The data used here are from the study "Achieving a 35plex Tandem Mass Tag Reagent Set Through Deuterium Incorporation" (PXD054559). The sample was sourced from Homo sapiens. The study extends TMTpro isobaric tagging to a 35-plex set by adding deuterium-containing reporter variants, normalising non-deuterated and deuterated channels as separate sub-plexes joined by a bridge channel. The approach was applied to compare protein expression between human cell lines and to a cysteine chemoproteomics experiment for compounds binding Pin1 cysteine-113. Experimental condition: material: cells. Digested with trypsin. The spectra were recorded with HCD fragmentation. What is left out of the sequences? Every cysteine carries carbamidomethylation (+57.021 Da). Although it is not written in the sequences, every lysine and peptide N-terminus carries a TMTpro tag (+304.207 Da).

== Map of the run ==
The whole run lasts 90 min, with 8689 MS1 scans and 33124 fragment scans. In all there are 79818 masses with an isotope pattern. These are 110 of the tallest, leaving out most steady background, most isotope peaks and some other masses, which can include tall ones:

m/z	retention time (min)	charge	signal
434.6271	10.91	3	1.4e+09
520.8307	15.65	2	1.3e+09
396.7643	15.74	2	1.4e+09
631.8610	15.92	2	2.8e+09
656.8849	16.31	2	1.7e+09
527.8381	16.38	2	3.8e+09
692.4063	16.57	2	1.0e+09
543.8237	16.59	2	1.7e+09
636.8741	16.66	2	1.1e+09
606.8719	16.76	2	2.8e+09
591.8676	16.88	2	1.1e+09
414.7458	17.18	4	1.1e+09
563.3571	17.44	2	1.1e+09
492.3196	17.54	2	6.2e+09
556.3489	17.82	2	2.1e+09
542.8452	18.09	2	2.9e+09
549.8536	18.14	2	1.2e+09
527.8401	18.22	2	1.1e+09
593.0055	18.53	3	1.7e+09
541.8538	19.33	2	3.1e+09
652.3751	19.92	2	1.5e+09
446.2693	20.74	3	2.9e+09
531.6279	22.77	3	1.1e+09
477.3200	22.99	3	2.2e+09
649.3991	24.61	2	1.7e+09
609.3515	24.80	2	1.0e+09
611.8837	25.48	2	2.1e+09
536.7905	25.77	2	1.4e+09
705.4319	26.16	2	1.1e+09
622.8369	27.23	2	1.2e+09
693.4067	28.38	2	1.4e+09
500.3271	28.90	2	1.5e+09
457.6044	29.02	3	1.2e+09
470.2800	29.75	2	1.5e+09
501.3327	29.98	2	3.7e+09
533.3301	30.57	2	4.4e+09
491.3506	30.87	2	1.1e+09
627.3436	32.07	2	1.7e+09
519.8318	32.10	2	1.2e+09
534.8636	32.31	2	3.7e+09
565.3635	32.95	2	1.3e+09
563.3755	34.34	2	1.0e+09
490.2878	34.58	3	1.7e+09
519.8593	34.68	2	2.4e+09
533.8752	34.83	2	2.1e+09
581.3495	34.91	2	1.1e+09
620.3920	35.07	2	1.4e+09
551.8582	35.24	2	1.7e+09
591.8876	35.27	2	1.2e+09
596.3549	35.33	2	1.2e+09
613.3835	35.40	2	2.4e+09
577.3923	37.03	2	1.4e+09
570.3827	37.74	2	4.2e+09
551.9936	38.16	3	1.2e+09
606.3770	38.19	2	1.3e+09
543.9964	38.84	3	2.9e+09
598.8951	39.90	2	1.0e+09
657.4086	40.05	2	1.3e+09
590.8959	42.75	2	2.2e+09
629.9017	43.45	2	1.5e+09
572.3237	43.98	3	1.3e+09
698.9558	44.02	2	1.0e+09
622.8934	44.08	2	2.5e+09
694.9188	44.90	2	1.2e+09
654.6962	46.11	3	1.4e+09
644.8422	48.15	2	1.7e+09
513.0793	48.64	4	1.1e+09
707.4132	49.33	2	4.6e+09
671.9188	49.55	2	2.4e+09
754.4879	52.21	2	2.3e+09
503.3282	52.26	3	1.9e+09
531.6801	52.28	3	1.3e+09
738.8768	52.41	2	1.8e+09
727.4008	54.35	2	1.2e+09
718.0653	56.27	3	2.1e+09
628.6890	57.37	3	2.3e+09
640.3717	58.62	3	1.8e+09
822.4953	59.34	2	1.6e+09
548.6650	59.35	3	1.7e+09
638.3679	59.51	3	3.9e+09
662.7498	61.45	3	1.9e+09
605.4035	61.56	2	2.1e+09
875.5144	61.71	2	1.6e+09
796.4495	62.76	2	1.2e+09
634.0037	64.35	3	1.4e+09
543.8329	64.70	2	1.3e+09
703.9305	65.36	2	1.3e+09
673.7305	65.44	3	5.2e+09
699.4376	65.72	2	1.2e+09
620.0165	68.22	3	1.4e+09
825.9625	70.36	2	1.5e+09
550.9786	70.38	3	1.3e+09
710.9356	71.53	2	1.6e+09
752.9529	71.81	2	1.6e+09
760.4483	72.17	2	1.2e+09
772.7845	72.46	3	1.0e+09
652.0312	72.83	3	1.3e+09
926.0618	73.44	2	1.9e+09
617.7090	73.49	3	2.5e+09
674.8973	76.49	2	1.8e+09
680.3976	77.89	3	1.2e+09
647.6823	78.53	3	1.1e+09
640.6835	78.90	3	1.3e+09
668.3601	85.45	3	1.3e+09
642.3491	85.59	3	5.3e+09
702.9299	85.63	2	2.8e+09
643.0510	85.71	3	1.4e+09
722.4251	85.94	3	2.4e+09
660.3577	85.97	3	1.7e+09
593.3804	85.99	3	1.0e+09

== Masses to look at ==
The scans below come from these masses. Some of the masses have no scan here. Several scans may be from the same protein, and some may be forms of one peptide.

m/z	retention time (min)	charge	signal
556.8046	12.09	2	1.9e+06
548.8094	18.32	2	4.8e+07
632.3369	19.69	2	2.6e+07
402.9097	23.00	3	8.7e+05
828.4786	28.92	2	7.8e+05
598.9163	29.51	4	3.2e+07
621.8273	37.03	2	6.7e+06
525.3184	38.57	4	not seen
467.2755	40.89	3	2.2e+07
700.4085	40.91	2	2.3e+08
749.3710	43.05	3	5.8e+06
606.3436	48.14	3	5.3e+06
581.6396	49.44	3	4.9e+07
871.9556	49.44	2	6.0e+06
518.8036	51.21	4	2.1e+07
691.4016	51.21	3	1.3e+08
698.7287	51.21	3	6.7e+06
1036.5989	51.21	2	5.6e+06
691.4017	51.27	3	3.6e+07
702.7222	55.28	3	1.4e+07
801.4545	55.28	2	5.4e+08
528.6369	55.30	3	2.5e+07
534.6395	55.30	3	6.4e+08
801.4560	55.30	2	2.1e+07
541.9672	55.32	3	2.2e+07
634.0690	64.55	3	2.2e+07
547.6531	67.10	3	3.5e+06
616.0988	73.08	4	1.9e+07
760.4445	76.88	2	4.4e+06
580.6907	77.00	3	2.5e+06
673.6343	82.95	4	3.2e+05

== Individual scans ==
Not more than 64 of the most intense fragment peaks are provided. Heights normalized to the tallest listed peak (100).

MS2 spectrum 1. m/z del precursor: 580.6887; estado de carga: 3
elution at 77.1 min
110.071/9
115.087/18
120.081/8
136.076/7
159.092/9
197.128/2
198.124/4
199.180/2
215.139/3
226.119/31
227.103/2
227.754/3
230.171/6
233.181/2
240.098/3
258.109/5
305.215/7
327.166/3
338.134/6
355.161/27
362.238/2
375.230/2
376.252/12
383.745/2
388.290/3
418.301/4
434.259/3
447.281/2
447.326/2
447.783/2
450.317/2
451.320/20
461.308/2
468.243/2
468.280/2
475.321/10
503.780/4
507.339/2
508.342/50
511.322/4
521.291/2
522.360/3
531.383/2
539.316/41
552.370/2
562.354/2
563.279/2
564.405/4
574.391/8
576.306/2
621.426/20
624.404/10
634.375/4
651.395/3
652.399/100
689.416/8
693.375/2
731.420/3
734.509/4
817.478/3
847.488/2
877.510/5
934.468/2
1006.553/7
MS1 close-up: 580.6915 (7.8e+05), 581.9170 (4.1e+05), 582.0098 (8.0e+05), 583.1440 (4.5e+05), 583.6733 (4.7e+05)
Top candidate: AYLPQELLGK - 0.99
Interpreted peaks:
451.320  y1
508.342  y2
621.426  y3
734.509  y4
376.252  b1
539.316  b2
652.399  b3
877.510  b5
1006.553  b6
511.322  a2
624.404  a3
198.124  int(PQ-CO)
226.119  int(PQ)
240.098  int(QE-H2O)
258.109  int(QE)
355.161  int(PQE)
468.243  int(LPQE)
136.076  immonium Y
305.215  intact tag

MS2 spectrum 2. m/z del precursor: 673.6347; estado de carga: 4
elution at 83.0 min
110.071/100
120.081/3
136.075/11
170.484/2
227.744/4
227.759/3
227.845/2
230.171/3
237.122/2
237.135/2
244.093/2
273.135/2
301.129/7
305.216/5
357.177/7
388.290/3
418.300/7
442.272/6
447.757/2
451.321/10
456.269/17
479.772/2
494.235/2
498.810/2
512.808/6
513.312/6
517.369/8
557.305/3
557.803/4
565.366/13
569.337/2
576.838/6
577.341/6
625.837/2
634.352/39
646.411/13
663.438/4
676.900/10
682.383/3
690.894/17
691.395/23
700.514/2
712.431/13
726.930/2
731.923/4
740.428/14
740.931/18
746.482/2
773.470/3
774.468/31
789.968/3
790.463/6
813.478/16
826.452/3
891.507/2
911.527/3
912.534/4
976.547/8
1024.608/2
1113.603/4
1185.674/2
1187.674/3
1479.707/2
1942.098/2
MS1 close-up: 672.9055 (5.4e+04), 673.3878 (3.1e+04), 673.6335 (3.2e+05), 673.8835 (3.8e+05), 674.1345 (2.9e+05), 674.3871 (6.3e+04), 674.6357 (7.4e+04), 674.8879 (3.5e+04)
Top candidate: LVEQHIQDIVVHYTFNK - 0.99
Interpreted peaks:
451.321  y1
565.366  y2
712.431  y3
813.478  y4
976.547  y5
1113.603  y6
557.305  y6(2+)
418.300  b1
517.369  b2
646.411  b3
774.468  b4
911.527  b5
456.269  b5(2+)
1024.608  b6
512.808  b6(2+)
576.838  b7(2+)
634.352  b8(2+)
690.894  b9(2+)
740.428  b10(2+)
789.968  b11(2+)
479.772  y5-H2O(2+)
447.757  b5-NH3(2+)
625.837  b8-NH3(2+)
682.383  b9-NH3(2+)
237.135  int(VH)
244.093  int(QD)
273.135  int(HY-CO)
301.129  int(HY)
357.177  int(VEQ)
494.235  int(VEQH)
110.071  immonium H
120.081  immonium F
136.075  immonium Y
305.216  intact tag
513.312  b6(2+) isotope
557.803  y6(2+) isotope
577.341  b7(2+) isotope
691.395  b9(2+) isotope
740.931  b10(2+) isotope
790.463  b11(2+) isotope
912.534  b5 isotope

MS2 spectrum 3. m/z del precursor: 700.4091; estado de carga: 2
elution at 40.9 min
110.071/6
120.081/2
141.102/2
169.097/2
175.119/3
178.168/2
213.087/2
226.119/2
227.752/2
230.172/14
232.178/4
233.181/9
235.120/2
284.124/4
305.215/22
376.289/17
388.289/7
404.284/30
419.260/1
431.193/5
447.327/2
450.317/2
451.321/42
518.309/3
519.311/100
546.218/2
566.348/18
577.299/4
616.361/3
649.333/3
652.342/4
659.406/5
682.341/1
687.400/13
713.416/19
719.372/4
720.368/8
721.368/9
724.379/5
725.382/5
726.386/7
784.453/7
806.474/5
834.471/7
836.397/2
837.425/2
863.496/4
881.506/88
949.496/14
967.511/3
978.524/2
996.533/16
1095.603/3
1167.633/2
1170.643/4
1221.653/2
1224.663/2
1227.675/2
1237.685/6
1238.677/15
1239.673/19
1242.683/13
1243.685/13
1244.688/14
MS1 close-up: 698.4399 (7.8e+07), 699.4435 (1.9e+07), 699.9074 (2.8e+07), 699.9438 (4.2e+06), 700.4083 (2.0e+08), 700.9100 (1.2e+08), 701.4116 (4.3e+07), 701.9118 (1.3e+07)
Top candidate: VDPAFDK - 0.99
Interpreted peaks:
451.321  y1
566.348  y2
713.416  y3
784.453  y4
881.506  y5
996.533  y6
404.284  b1
519.311  b2
616.361  b3
687.400  b4
834.471  b5
949.496  b6
863.496  y5-H2O
978.524  y6-H2O
376.289  a1
659.406  a4
806.474  a5
141.102  int(PA-CO)
169.097  int(PA)
213.087  int(DP)
284.124  int(DPA)
431.193  int(DPAF)
120.081  immonium F
305.215  intact tag

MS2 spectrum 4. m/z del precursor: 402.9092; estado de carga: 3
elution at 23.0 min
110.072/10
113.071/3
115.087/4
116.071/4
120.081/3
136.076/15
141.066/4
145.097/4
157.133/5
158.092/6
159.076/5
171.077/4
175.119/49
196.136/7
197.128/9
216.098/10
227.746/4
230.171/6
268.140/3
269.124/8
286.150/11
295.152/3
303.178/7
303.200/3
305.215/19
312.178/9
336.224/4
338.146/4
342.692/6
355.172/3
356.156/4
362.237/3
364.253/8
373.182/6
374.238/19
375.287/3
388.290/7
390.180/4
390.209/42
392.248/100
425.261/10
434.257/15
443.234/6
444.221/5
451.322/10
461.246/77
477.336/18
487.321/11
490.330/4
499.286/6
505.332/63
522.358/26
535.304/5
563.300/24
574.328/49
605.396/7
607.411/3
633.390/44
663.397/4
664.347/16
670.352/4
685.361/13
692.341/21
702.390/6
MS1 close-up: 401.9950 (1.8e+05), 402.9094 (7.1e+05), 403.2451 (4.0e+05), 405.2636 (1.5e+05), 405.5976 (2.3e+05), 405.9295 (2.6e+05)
Top candidate: SLQLASQR - 0.99
Interpreted peaks:
175.119  y1
303.178  y2
390.209  y3
461.246  y4
574.328  y5
702.390  y6
392.248  b1
505.332  b2
633.390  b3
158.092  y1-NH3
286.150  y2-NH3
373.182  y3-NH3
443.234  y4-H2O
444.221  y4-NH3
685.361  y6-NH3
342.692  y6-H2O(2+)
487.321  b2-H2O
364.253  a1
477.336  a2
605.396  a3
141.066  int(AS-H2O)
159.076  int(AS)
216.098  int(SQ)
305.215  intact tag

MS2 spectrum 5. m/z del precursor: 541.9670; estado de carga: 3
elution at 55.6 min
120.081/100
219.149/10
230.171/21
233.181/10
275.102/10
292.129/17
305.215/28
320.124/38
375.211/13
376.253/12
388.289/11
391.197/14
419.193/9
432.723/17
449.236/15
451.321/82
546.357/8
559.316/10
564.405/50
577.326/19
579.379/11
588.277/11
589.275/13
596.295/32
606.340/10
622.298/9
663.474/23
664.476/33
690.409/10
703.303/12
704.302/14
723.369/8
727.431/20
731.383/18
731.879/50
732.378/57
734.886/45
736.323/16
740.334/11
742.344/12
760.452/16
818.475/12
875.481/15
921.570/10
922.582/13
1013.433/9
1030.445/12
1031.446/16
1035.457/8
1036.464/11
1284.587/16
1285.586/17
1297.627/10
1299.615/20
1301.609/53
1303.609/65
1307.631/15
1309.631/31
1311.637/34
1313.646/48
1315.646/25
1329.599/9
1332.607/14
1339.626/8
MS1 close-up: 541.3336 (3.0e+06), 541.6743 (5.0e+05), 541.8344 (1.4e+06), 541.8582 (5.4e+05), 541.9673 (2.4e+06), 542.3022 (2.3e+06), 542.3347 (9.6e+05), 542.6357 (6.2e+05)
Top candidate: AGLVDDFEK + a sodium ion in place of a proton (+21.982 Da) (site open) - 0.55
Interpreted peaks:
451.321  y1
727.431  y3
432.723  y4(2+)
376.253  b1
546.357  b3
760.452  b5
120.081  immonium F
305.215  intact tag

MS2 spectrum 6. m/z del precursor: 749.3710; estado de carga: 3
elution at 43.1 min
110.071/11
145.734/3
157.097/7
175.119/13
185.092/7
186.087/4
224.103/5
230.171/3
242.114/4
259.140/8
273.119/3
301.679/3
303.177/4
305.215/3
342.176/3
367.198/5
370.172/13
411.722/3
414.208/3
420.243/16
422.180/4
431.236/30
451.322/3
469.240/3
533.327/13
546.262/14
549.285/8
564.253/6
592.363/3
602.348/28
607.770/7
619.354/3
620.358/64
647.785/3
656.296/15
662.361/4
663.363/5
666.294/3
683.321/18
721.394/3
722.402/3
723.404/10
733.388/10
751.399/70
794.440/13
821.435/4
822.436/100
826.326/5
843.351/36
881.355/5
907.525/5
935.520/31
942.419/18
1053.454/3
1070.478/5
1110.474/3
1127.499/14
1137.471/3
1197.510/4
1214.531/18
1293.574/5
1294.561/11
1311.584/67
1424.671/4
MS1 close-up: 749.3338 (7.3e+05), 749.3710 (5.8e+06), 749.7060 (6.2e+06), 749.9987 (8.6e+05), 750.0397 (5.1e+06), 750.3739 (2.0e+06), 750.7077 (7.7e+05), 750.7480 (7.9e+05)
Top candidate: DLSMALPSGQVCHDQQR - 0.99
Interpreted peaks:
175.119  y1
303.177  y2
431.236  y3
546.262  y4
683.321  y5
843.351  y6
422.180  y6(2+)
942.419  y7
1070.478  y8
1127.499  y9
564.253  y9(2+)
1214.531  y10
607.770  y10(2+)
1311.584  y11
656.296  y11(2+)
1424.671  y12
420.243  b1
533.327  b2
620.358  b3
751.399  b4
822.436  b5
935.520  b6
414.208  y3-NH3
666.294  y5-NH3
826.326  y6-NH3
1053.454  y8-NH3
1110.474  y9-NH3
1197.510  y10-NH3
1293.574  y11-H2O
1294.561  y11-NH3
647.785  y11-NH3(2+)
602.348  b3-H2O
733.388  b4-H2O
592.363  a3
723.404  a4
794.440  a5
907.525  a6
157.097  int(PS-CO)
185.092  int(PS)
186.087  int(GQ)
224.103  int(PSG-H2O)
242.114  int(PSG)
273.119  int(SGQ)
370.172  int(PSGQ)
469.240  int(PSGQV)
110.071  immonium H
305.215  intact tag

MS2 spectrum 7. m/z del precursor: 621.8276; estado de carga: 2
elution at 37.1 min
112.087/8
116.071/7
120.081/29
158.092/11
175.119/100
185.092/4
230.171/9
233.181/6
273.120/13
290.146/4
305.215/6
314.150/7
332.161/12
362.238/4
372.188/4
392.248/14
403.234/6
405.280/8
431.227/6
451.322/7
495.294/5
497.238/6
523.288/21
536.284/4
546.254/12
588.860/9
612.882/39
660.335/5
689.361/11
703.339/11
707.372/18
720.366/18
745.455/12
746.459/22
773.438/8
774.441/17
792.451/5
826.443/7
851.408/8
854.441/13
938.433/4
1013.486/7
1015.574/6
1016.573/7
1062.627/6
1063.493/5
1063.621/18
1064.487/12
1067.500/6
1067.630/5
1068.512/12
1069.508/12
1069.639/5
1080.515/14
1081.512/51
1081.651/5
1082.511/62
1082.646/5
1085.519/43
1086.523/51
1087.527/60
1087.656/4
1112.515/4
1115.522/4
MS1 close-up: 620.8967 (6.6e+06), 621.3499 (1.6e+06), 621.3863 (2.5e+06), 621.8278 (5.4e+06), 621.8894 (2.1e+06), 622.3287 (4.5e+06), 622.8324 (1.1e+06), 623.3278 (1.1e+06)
Top candidate: SMPSFVDR - 0.99
Interpreted peaks:
175.119  y1
290.146  y2
536.284  y4
720.366  y6
851.408  y7
392.248  b1
523.288  b2
707.372  b4
854.441  b5
158.092  y1-NH3
273.120  y2-NH3
372.188  y3-NH3
703.339  y6-NH3
689.361  b4-H2O
495.294  a2
826.443  a5
314.150  int(PSF-H2O)
332.161  int(PSF)
431.227  int(PSFV)
546.254  int(PSFVD)
112.087  immonium R-NH3
120.081  immonium F
305.215  intact tag

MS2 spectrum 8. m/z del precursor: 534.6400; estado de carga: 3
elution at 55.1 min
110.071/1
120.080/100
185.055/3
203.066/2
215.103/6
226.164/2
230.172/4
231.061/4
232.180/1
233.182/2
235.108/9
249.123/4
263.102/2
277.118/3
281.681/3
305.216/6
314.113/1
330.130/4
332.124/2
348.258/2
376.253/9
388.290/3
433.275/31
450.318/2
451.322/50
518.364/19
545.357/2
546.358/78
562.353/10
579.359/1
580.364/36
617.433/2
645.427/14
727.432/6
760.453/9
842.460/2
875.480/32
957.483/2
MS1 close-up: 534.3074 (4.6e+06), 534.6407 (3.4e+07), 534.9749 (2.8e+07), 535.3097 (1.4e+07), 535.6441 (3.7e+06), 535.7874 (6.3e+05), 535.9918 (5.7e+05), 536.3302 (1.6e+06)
Top candidate: AGLVDDFEK - 0.99
Interpreted peaks:
451.322  y1
226.164  y1(2+)
580.364  y2
727.432  y3
842.460  y4
957.483  y5
376.253  b1
433.275  b2
546.358  b3
645.427  b4
760.453  b5
875.480  b6
562.353  y2-H2O
281.681  y2-H2O(2+)
348.258  a1
518.364  a3
617.433  a4
203.066  int(DD-CO)
215.103  int(VD)
231.061  int(DD)
235.108  int(DF-CO)
249.123  int(FE-CO)
263.102  int(DF)
277.118  int(FE)
330.130  int(VDD)
120.080  immonium F
305.216  intact tag

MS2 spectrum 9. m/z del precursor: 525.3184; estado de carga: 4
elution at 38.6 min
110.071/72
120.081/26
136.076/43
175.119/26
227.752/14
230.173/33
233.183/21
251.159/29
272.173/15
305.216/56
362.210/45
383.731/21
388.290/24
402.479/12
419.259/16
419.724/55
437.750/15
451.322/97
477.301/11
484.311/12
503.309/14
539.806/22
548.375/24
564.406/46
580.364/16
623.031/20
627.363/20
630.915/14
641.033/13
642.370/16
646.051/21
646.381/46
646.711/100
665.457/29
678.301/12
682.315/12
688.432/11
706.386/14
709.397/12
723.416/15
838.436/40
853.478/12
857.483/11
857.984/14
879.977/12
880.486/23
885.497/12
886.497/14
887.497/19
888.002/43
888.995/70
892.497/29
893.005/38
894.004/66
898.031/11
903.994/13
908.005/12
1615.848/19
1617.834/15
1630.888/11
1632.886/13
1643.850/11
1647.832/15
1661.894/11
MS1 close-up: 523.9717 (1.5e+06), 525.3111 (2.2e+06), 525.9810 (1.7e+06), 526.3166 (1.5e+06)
Top candidate: RFDDKYTLK - 0.99
Interpreted peaks:
451.322  y1
564.406  y2
665.457  y3
630.915  y5(2+)
688.432  y6(2+)
723.416  b3
362.210  b3(2+)
838.436  b4
419.724  b4(2+)
706.386  b3-NH3
627.363  b5-NH3(2+)
120.081  immonium F
136.076  immonium Y
305.216  intact tag

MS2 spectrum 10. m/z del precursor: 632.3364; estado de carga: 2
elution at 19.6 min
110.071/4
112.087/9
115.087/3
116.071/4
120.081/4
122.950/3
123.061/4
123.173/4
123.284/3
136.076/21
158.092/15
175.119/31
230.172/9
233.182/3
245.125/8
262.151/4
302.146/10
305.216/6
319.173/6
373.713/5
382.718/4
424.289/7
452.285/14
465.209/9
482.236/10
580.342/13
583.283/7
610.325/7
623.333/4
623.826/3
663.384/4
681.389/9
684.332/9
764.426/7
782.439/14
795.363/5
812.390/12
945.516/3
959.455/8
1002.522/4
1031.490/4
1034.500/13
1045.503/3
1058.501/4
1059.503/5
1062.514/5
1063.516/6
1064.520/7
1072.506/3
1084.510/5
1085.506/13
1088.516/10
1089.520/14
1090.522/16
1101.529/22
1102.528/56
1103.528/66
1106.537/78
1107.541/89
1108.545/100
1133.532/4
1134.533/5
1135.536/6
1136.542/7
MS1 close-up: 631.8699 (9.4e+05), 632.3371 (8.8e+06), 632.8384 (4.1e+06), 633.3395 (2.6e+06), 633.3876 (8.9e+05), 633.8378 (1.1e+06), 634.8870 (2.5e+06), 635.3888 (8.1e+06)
Top candidate: FQTTYGSR - 0.99
Interpreted peaks:
175.119  y1
262.151  y2
319.173  y3
482.236  y4
583.283  y5
684.332  y6
812.390  y7
452.285  b1
580.342  b2
681.389  b3
782.439  b4
1002.522  b6
158.092  y1-NH3
245.125  y2-NH3
302.146  y3-NH3
465.209  y4-NH3
795.363  y7-NH3
663.384  b3-H2O
764.426  b4-H2O
424.289  a1
623.333  p-H2O(2+)
623.826  p-NH3(2+)
112.087  immonium R-NH3
120.081  immonium F
136.076  immonium Y
305.216  intact tag

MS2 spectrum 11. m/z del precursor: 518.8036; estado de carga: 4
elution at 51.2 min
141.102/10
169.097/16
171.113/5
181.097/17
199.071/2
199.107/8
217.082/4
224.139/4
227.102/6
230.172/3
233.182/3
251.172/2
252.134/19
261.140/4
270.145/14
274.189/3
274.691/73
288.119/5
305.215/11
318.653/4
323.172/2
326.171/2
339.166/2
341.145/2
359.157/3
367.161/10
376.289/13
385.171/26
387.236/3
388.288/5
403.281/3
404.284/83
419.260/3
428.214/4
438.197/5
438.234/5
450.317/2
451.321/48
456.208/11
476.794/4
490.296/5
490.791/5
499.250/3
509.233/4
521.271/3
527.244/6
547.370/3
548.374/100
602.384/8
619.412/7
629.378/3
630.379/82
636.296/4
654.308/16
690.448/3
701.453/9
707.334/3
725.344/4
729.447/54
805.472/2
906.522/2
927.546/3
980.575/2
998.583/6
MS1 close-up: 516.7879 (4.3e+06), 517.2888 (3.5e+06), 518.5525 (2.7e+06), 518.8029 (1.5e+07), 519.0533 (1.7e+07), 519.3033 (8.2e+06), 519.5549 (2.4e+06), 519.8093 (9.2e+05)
Top candidate: VPEVPTAPATDAAPK - 0.99
Interpreted peaks:
451.321  y1
548.374  y2
274.691  y2(2+)
619.412  y3
690.448  y4
805.472  y5
906.522  y6
404.284  b1
630.379  b3
729.447  b4
927.546  b6
998.583  b7
980.575  b7-H2O
376.289  a1
602.384  a3
701.453  a4
141.102  int(AP-CO)
169.097  int(AP)
171.113  int(PT-CO)
181.097  int(PT-H2O)
199.071  int(TD-H2O)
199.107  int(PT)
217.082  int(TD)
227.102  int(PE)
252.134  int(PTA-H2O)
270.145  int(PTA)
288.119  int(ATD)
326.171  int(PEV)
359.157  int(ATDA)
385.171  int(PATD)
438.234  int(PTAPA)
456.208  int(PATDA)
527.244  int(PATDAA)
305.215  intact tag

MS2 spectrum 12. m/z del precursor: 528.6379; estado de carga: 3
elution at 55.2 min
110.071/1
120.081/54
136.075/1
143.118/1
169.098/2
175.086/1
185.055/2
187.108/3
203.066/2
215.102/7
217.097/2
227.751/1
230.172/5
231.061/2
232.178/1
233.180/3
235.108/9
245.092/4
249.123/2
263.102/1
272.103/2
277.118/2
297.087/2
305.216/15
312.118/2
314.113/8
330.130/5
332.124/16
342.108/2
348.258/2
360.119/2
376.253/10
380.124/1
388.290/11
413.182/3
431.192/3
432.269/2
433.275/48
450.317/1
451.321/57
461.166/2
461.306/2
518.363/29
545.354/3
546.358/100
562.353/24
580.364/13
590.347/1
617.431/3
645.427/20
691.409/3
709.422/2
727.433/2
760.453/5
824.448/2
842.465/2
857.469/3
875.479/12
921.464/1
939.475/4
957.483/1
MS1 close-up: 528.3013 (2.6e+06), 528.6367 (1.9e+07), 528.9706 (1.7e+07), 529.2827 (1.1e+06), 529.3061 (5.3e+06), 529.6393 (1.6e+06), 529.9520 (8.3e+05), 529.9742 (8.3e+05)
Against scan 8, this peptide measures about 18.01 Da lighter. The peaks in common include scan 8's b1, b2, b3, b4, b5, y1, y2 and y3. Shifted by that mass: scan 8's b6 to 857.469, y4 to 824.448, y5 to 939.475.
Top candidate: AGLVDD[-18.0106]FEK - 0.60; else AGLVDDFE[-18.0106]K - 0.15
The doubt is over which residue is modified.
Interpreted peaks for the first candidate:
451.321  y1
580.364  y2
727.433  y3
824.448  y4
939.475  y5
376.253  b1
433.275  b2
546.358  b3
645.427  b4
760.453  b5
857.469  b6
562.353  y2-H2O
709.422  y3-H2O
921.464  y5-H2O
348.258  a1
518.363  a3
617.431  a4
187.108  int(VD-CO)
215.102  int(VD)
217.097  int(D[-18.0106]F-CO)
245.092  int(D[-18.0106]F)
249.123  int(FE-CO)
277.118  int(FE)
312.118  int(VDD[-18.0106])
360.119  int(DD[-18.0106]F)
120.081  immonium F
305.216  intact tag

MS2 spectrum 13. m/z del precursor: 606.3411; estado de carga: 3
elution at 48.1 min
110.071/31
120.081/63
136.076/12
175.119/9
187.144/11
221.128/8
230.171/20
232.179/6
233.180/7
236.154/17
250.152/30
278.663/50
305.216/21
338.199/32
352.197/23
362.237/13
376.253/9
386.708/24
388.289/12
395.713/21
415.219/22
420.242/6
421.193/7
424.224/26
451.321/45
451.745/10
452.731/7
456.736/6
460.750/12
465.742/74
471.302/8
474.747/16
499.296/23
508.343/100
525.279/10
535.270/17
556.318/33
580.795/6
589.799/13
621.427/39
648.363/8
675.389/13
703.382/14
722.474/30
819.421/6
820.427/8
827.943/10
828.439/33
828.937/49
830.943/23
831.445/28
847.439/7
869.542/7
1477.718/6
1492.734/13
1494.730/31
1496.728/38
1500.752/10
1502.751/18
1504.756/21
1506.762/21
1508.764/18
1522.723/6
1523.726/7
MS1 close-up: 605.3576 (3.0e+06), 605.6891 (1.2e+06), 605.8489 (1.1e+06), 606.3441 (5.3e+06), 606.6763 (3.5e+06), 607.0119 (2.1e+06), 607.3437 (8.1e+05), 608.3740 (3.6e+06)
Top candidate: GHGFSGTFTLGK - 0.90
Interpreted peaks:
451.321  y1
508.343  y2
621.427  y3
722.474  y4
869.542  y5
362.237  b1
499.296  b2
250.152  b2(2+)
556.318  b3
278.663  b3(2+)
703.382  b4
352.197  b4(2+)
395.713  b5(2+)
847.439  b6
424.224  b6(2+)
474.747  b7(2+)
386.708  b5-H2O(2+)
415.219  b6-H2O(2+)
465.742  b7-H2O(2+)
589.799  b9-H2O(2+)
471.302  a2
675.389  a4
110.071  immonium H
120.081  immonium F
305.216  intact tag

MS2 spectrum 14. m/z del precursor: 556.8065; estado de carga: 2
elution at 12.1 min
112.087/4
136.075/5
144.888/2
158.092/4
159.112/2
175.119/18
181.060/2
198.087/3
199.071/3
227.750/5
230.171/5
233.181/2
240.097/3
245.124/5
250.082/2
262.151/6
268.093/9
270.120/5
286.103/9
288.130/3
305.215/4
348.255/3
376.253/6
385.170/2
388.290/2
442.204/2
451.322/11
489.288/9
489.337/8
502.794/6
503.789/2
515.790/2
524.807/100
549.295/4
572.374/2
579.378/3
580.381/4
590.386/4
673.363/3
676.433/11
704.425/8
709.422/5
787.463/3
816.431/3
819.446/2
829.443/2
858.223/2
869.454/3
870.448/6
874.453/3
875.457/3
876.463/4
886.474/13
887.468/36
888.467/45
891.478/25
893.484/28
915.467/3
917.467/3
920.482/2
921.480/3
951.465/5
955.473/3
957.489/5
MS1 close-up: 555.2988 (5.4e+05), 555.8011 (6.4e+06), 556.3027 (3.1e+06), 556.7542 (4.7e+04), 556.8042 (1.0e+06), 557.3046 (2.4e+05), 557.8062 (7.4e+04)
Top candidate: ALTNM[+15.9949]SR - 0.90
Interpreted peaks:
175.119  y1
262.151  y2
376.253  b1
489.337  b2
590.386  b3
704.425  b4
158.092  y1-NH3
245.124  y2-NH3
673.363  y6-CH4SO
572.374  b3-H2O
787.463  b5-CH4SO
920.482  b6-H2O
921.480  b6-NH3
348.255  a1
676.433  a4
524.807  p-CH4SO(2+)
112.087  immonium R-NH3
305.215  intact tag

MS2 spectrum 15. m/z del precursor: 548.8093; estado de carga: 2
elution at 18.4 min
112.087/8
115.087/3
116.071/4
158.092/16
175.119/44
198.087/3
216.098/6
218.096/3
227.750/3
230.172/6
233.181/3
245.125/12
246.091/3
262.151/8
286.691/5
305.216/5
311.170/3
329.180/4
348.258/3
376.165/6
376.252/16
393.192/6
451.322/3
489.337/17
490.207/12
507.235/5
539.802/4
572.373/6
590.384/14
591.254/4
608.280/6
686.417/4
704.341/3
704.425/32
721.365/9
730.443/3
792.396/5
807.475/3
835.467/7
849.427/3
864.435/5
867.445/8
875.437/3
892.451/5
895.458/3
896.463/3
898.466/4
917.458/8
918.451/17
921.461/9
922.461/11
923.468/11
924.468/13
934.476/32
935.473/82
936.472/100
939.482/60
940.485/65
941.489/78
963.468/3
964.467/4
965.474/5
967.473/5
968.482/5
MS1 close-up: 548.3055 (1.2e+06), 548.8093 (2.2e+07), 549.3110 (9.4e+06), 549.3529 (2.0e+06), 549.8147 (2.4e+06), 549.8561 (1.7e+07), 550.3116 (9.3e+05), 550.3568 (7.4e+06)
Against scan 14, this peptide measures about 15.99 Da lighter. Shared peaks include scan 14's b1, b2, b3, b4, y1 and y2.
Top candidate: ALTNMSR - 0.99
Interpreted peaks:
175.119  y1
262.151  y2
393.192  y3
507.235  y4
608.280  y5
721.365  y6
376.252  b1
489.337  b2
590.384  b3
704.425  b4
835.467  b5
158.092  y1-NH3
245.125  y2-NH3
376.165  y3-NH3
490.207  y4-NH3
591.254  y5-NH3
704.341  y6-NH3
572.373  b3-H2O
686.417  b4-H2O
348.258  a1
807.475  a5
539.802  p-H2O(2+)
311.170  int(LTN-H2O)
329.180  int(LTN)
112.087  immonium R-NH3
305.216  intact tag

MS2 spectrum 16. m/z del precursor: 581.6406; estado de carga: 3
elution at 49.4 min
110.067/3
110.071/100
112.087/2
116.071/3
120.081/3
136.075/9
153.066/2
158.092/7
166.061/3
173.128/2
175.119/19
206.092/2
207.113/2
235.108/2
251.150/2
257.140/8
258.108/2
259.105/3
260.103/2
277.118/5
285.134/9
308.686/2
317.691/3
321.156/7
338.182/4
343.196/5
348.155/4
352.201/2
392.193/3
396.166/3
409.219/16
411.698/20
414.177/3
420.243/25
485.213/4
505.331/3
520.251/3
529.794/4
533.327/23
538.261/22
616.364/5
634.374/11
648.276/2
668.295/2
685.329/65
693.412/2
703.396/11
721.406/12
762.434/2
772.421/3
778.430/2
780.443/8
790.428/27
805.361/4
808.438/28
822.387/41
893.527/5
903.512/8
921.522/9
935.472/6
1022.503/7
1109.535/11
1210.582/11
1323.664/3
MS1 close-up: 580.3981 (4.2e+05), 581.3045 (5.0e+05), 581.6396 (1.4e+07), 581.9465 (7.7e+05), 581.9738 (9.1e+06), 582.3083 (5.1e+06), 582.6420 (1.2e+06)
Top candidate: DITSSIHFEAYR - 0.99
Interpreted peaks:
175.119  y1
338.182  y2
409.219  y3
538.261  y4
685.329  y5
822.387  y6
411.698  y6(2+)
935.472  y7
1022.503  y8
1109.535  y9
1210.582  y10
1323.664  y11
420.243  b1
533.327  b2
634.374  b3
721.406  b4
808.438  b5
921.522  b6
529.794  b7(2+)
158.092  y1-NH3
321.156  y2-NH3
392.193  y3-NH3
520.251  y4-H2O
805.361  y6-NH3
616.364  b3-H2O
703.396  b4-H2O
790.428  b5-H2O
903.512  b6-H2O
505.331  a2
693.412  a4
780.443  a5
893.527  a6
207.113  int(AY-CO)
235.108  int(AY)
251.150  int(IH)
257.140  int(HF-CO)
259.105  int(FE-H2O)
277.118  int(FE)
285.134  int(HF)
348.155  int(FEA)
396.166  int(HFE-H2O)
414.177  int(HFE)
485.213  int(HFEA)
110.071  immonium H
112.087  immonium R-NH3
120.081  immonium F
136.075  immonium Y

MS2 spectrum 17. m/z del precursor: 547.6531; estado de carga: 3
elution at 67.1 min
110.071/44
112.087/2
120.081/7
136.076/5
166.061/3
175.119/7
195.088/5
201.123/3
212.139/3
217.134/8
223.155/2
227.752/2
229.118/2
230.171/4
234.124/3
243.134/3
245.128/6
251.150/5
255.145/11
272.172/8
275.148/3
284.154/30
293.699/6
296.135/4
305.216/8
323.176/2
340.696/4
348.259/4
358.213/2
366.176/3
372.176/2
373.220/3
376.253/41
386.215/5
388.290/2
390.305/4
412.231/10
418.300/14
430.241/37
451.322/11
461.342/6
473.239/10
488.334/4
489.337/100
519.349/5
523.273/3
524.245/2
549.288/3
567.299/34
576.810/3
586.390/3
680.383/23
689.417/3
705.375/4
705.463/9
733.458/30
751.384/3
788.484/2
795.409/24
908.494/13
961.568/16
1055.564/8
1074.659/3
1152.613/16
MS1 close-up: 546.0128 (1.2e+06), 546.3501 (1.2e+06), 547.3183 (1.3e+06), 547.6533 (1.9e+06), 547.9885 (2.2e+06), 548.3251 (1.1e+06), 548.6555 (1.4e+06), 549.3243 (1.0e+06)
Top candidate: ALPFLDLHGTPR - 0.99
Interpreted peaks:
175.119  y1
272.172  y2
373.220  y3
430.241  y4
567.299  y5
284.154  y5(2+)
680.383  y6
340.696  y6(2+)
795.409  y7
908.494  y8
1055.564  y9
1152.613  y10
576.810  y10(2+)
376.253  b1
489.337  b2
586.390  b3
733.458  b4
961.568  b6
1074.659  b7
255.145  y2-NH3
412.231  y4-H2O
549.288  y5-H2O
275.148  y5-H2O(2+)
348.259  a1
461.342  a2
705.463  a4
195.088  int(HG)
201.123  int(LD-CO)
217.134  int(PF-CO)
223.155  int(LH-CO)
229.118  int(LD)
245.128  int(PF)
251.150  int(LH)
296.135  int(HGT)
358.213  int(LPF)
366.176  int(DLH)
473.239  int(PFLD)
110.071  immonium H
112.087  immonium R-NH3
120.081  immonium F
305.216  intact tag

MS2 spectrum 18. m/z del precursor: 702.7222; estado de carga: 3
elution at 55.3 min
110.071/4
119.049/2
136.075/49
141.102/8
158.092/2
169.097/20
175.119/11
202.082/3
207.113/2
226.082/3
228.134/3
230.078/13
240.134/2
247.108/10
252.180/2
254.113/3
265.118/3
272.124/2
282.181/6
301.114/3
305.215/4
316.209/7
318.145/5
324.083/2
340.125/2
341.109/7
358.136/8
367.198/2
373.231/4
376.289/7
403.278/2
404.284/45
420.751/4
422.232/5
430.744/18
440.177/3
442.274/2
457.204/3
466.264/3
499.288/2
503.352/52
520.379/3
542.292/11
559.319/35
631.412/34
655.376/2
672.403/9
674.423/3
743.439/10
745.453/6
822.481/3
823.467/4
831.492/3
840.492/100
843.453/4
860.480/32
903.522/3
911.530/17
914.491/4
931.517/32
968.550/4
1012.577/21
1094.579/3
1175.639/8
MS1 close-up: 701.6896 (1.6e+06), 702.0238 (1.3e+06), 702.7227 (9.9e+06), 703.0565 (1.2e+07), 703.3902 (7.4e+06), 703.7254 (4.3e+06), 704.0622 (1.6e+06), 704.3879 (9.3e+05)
Top candidate: VVQNDAYTAPALPSSIR - 0.99
Interpreted peaks:
175.119  y1
559.319  y5
672.403  y6
743.439  y7
840.492  y8
420.751  y8(2+)
911.530  y9
1012.577  y10
1175.639  y11
404.284  b1
503.352  b2
631.412  b3
745.453  b4
860.480  b5
931.517  b6
1094.579  b7
158.092  y1-NH3
542.292  y5-NH3
655.376  y6-NH3
822.481  y8-H2O
823.467  y8-NH3
843.453  b5-NH3
914.491  b6-NH3
376.289  a1
903.522  a6
141.102  int(AP-CO)
169.097  int(AP)
202.082  int(ND-CO)
228.134  int(VQ)
230.078  int(ND)
240.134  int(APA)
247.108  int(YT-H2O)
254.113  int(PSS-H2O)
265.118  int(YT)
272.124  int(PSS)
282.181  int(PAL)
301.114  int(NDA)
358.136  int(QND)
457.204  int(VQND)
466.264  int(PALPS)
136.075  immonium Y
305.215  intact tag

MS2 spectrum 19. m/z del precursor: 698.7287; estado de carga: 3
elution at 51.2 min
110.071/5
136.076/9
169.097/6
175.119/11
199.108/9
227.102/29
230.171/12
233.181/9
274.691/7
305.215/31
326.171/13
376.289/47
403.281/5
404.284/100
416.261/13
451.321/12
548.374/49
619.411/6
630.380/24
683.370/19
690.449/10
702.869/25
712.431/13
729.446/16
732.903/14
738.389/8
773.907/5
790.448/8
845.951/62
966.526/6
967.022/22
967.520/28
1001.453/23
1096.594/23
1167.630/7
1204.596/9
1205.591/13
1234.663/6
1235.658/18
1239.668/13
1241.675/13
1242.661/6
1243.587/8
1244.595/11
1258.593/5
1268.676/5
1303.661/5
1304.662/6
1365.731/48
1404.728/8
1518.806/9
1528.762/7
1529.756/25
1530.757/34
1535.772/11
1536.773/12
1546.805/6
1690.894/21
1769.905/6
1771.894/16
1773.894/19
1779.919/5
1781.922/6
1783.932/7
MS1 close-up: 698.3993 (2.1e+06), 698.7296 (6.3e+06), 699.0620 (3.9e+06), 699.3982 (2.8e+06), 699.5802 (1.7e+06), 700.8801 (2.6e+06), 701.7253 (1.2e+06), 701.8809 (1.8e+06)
Against scan 11, the neutral mass is about 21.98 Da heavier. Shared peaks include scan 11's b1, b3, b4, y1, y2, y2(2+), y3 and y4.
Top candidate: VPEVPTAPATDAAPK with a sodium ion in place of a proton (+21.982 Da); the site is not settled - 0.90
Interpreted peaks:
451.321  y1
548.374  y2
274.691  y2(2+)
619.411  y3
690.449  y4
1096.594  y8
1167.630  y9
1268.676  y10
1365.731  y11
683.370  y11(2+)
732.903  y12(2+)
1690.894  y14
845.951  y14(2+)
404.284  b1
630.380  b3
729.446  b4
1404.728  b11
1546.805  b13
376.289  a1
1518.806  a13
169.097  int(AP)
199.108  int(PT)
227.102  int(PE)
326.171  int(PEV)
305.215  intact tag

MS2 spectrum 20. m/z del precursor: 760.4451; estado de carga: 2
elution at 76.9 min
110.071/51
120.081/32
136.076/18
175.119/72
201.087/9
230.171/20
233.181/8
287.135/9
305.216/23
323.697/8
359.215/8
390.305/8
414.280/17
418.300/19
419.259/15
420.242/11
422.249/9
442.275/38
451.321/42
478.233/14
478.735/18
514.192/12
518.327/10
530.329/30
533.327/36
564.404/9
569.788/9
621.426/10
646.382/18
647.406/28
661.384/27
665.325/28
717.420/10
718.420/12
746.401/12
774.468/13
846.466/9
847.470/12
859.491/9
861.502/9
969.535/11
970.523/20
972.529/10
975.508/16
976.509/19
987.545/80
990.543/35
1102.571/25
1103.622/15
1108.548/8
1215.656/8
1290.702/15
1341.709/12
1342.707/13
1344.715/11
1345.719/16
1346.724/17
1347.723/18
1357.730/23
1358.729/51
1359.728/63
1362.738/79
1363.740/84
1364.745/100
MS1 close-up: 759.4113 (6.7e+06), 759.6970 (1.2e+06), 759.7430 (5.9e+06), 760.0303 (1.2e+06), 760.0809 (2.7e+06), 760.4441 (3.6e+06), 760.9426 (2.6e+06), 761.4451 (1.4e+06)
Top candidate: LDQLSEIIER - 0.90
Interpreted peaks:
175.119  y1
530.329  y4
746.401  y6
859.491  y7
987.545  y8
1102.571  y9
418.300  b1
533.327  b2
661.384  b3
774.468  b4
861.502  b5
990.543  b6
1103.622  b7
287.135  y2-NH3
969.535  y8-H2O
970.523  y8-NH3
972.529  b6-H2O
390.305  a1
305.216  intact tag

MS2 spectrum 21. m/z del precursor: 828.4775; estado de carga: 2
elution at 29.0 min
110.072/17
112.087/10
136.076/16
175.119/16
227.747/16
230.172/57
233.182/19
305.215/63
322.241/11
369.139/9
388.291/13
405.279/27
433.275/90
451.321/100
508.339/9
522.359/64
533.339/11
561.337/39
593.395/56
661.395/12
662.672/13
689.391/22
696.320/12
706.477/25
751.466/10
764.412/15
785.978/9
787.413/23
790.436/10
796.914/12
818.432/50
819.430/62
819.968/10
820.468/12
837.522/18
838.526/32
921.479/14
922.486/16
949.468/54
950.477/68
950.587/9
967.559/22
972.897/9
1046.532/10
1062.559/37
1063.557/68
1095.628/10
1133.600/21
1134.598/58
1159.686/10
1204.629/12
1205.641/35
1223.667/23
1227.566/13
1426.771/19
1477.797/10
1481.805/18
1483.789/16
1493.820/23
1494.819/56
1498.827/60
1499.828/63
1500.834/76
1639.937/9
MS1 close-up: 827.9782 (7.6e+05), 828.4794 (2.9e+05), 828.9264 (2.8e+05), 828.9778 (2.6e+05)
Top candidate: QQQEMLAAK at M+1 - 0.99
Interpreted peaks:
451.321  y1
522.359  y2
593.395  y3
706.477  y4
837.522  y5
433.275  b1
561.337  b2
689.391  b3
818.432  b4
949.468  b5
1062.559  b6
1133.600  b7
1204.629  b8
1205.641  y8-NH3
405.279  a1
533.339  a2
661.395  a3
790.436  a4
921.479  a5
305.215  intact tag
819.430  b4 isotope
838.526  y5 isotope
922.486  a5 isotope
950.477  b5 isotope
1063.557  b6 isotope
1134.598  b7 isotope

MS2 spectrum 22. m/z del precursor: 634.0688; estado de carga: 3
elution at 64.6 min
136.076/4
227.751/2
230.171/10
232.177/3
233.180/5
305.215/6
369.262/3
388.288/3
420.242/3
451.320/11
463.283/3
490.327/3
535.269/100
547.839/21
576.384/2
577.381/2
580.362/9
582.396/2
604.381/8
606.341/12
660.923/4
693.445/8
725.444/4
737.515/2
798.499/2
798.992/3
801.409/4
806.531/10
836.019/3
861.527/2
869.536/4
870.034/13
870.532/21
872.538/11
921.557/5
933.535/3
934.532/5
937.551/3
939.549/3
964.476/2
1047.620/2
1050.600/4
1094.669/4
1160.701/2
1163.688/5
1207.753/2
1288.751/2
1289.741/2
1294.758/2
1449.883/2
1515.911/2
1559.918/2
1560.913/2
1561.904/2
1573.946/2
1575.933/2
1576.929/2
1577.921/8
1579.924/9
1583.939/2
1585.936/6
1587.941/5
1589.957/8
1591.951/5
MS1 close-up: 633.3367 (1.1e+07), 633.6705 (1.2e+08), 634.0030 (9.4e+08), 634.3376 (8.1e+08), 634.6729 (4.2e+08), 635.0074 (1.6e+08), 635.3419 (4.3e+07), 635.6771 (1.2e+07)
Top candidate: KLEDLLEK - 0.99
Interpreted peaks:
451.320  y1
580.362  y2
693.445  y3
806.531  y4
921.557  y5
1050.600  y6
1163.688  y7
737.515  b1
369.262  b1(2+)
490.327  b3(2+)
1094.669  b4
547.839  b4(2+)
1207.753  b5
604.381  b5(2+)
660.923  b6(2+)
1449.883  b7
725.444  b7(2+)
305.215  intact tag

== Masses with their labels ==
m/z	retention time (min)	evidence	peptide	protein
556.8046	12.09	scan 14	ALTNM[+15.9949]SR	POLDIP3
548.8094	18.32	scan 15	ALTNMSR	POLDIP3
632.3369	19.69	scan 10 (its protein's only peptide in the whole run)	FQTTYGSR	VAMP7 (rests on one peptide)
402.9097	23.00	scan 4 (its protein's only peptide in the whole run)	SLQLASQR	SKIC3 (rests on one peptide)
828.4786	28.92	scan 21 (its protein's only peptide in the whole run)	QQQEMLAAK at M+1	HDAC5 (rests on one peptide)
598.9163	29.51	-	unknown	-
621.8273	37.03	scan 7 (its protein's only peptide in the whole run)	SMPSFVDR	USP16 (rests on one peptide)
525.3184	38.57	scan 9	RFDDKYTLK	SPCS2
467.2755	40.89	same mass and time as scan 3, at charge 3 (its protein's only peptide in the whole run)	VDPAFDK	TIMM44 (rests on one peptide)
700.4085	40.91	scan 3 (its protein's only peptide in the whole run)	VDPAFDK	TIMM44 (rests on one peptide)
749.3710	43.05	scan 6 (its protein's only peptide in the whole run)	DLSMALPSGQVCHDQQR	NCKIPSD (rests on one peptide)
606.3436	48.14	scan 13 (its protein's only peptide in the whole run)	GHGFSGTFTLGK	SHPRH (rests on one peptide)
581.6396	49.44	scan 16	DITSSIHFEAYR	SEPTIN9
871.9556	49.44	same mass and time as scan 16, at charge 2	DITSSIHFEAYR	SEPTIN9
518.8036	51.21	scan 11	VPEVPTAPATDAAPK	SEPTIN9
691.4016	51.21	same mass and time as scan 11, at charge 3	VPEVPTAPATDAAPK	SEPTIN9
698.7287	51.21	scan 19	VPEVPTAPATDAAPK + a sodium ion in place of a proton (+21.982 Da) (site open)	SEPTIN9
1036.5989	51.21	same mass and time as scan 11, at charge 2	VPEVPTAPATDAAPK	SEPTIN9
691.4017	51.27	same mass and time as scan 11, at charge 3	VPEVPTAPATDAAPK	SEPTIN9
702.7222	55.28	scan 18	VVQNDAYTAPALPSSIR	POLDIP3
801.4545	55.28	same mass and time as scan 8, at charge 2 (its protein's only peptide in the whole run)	AGLVDDFEK	ATP5PD (rests on one peptide)
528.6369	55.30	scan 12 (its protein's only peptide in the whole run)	AGLVDD[-18.0106]FEK (uncertain)	ATP5PD, if the peptide is right (rests on one peptide)
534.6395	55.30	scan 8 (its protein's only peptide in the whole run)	AGLVDDFEK	ATP5PD (rests on one peptide)
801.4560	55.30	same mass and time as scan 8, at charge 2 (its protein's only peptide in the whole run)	AGLVDDFEK	ATP5PD (rests on one peptide)
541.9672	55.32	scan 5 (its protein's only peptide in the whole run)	AGLVDDFEK + a sodium ion in place of a proton (+21.982 Da) (site open) (uncertain)	ATP5PD, if the peptide is right (rests on one peptide)
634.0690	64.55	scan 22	KLEDLLEK	NELFB
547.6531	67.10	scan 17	ALPFLDLHGTPR	NELFB
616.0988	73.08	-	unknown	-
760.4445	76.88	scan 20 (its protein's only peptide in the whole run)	LDQLSEIIER	SRCAP (rests on one peptide)
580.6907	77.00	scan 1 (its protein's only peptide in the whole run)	AYLPQELLGK	DAP3 (rests on one peptide)
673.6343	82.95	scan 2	LVEQHIQDIVVHYTFNK	RPN1

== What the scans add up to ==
- Scans 11, 16 and 19: 2 peptides of Septin-9 (SEPTIN9, Q9UHD8). These scans cover residues 172-186 and 550-561 of its 586 residues.
- Scans 14, 15 and 18: 2 peptides of Polymerase delta-interacting protein 3 (POLDIP3, Q9BY77). These scans cover residues 230-246 and 249-255 of its 421 residues.
- Scans 17 and 22: 2 peptides of Negative elongation factor B (NELFB, Q8WX92). These scans cover residues 47-58 and 92-99 of its 580 residues.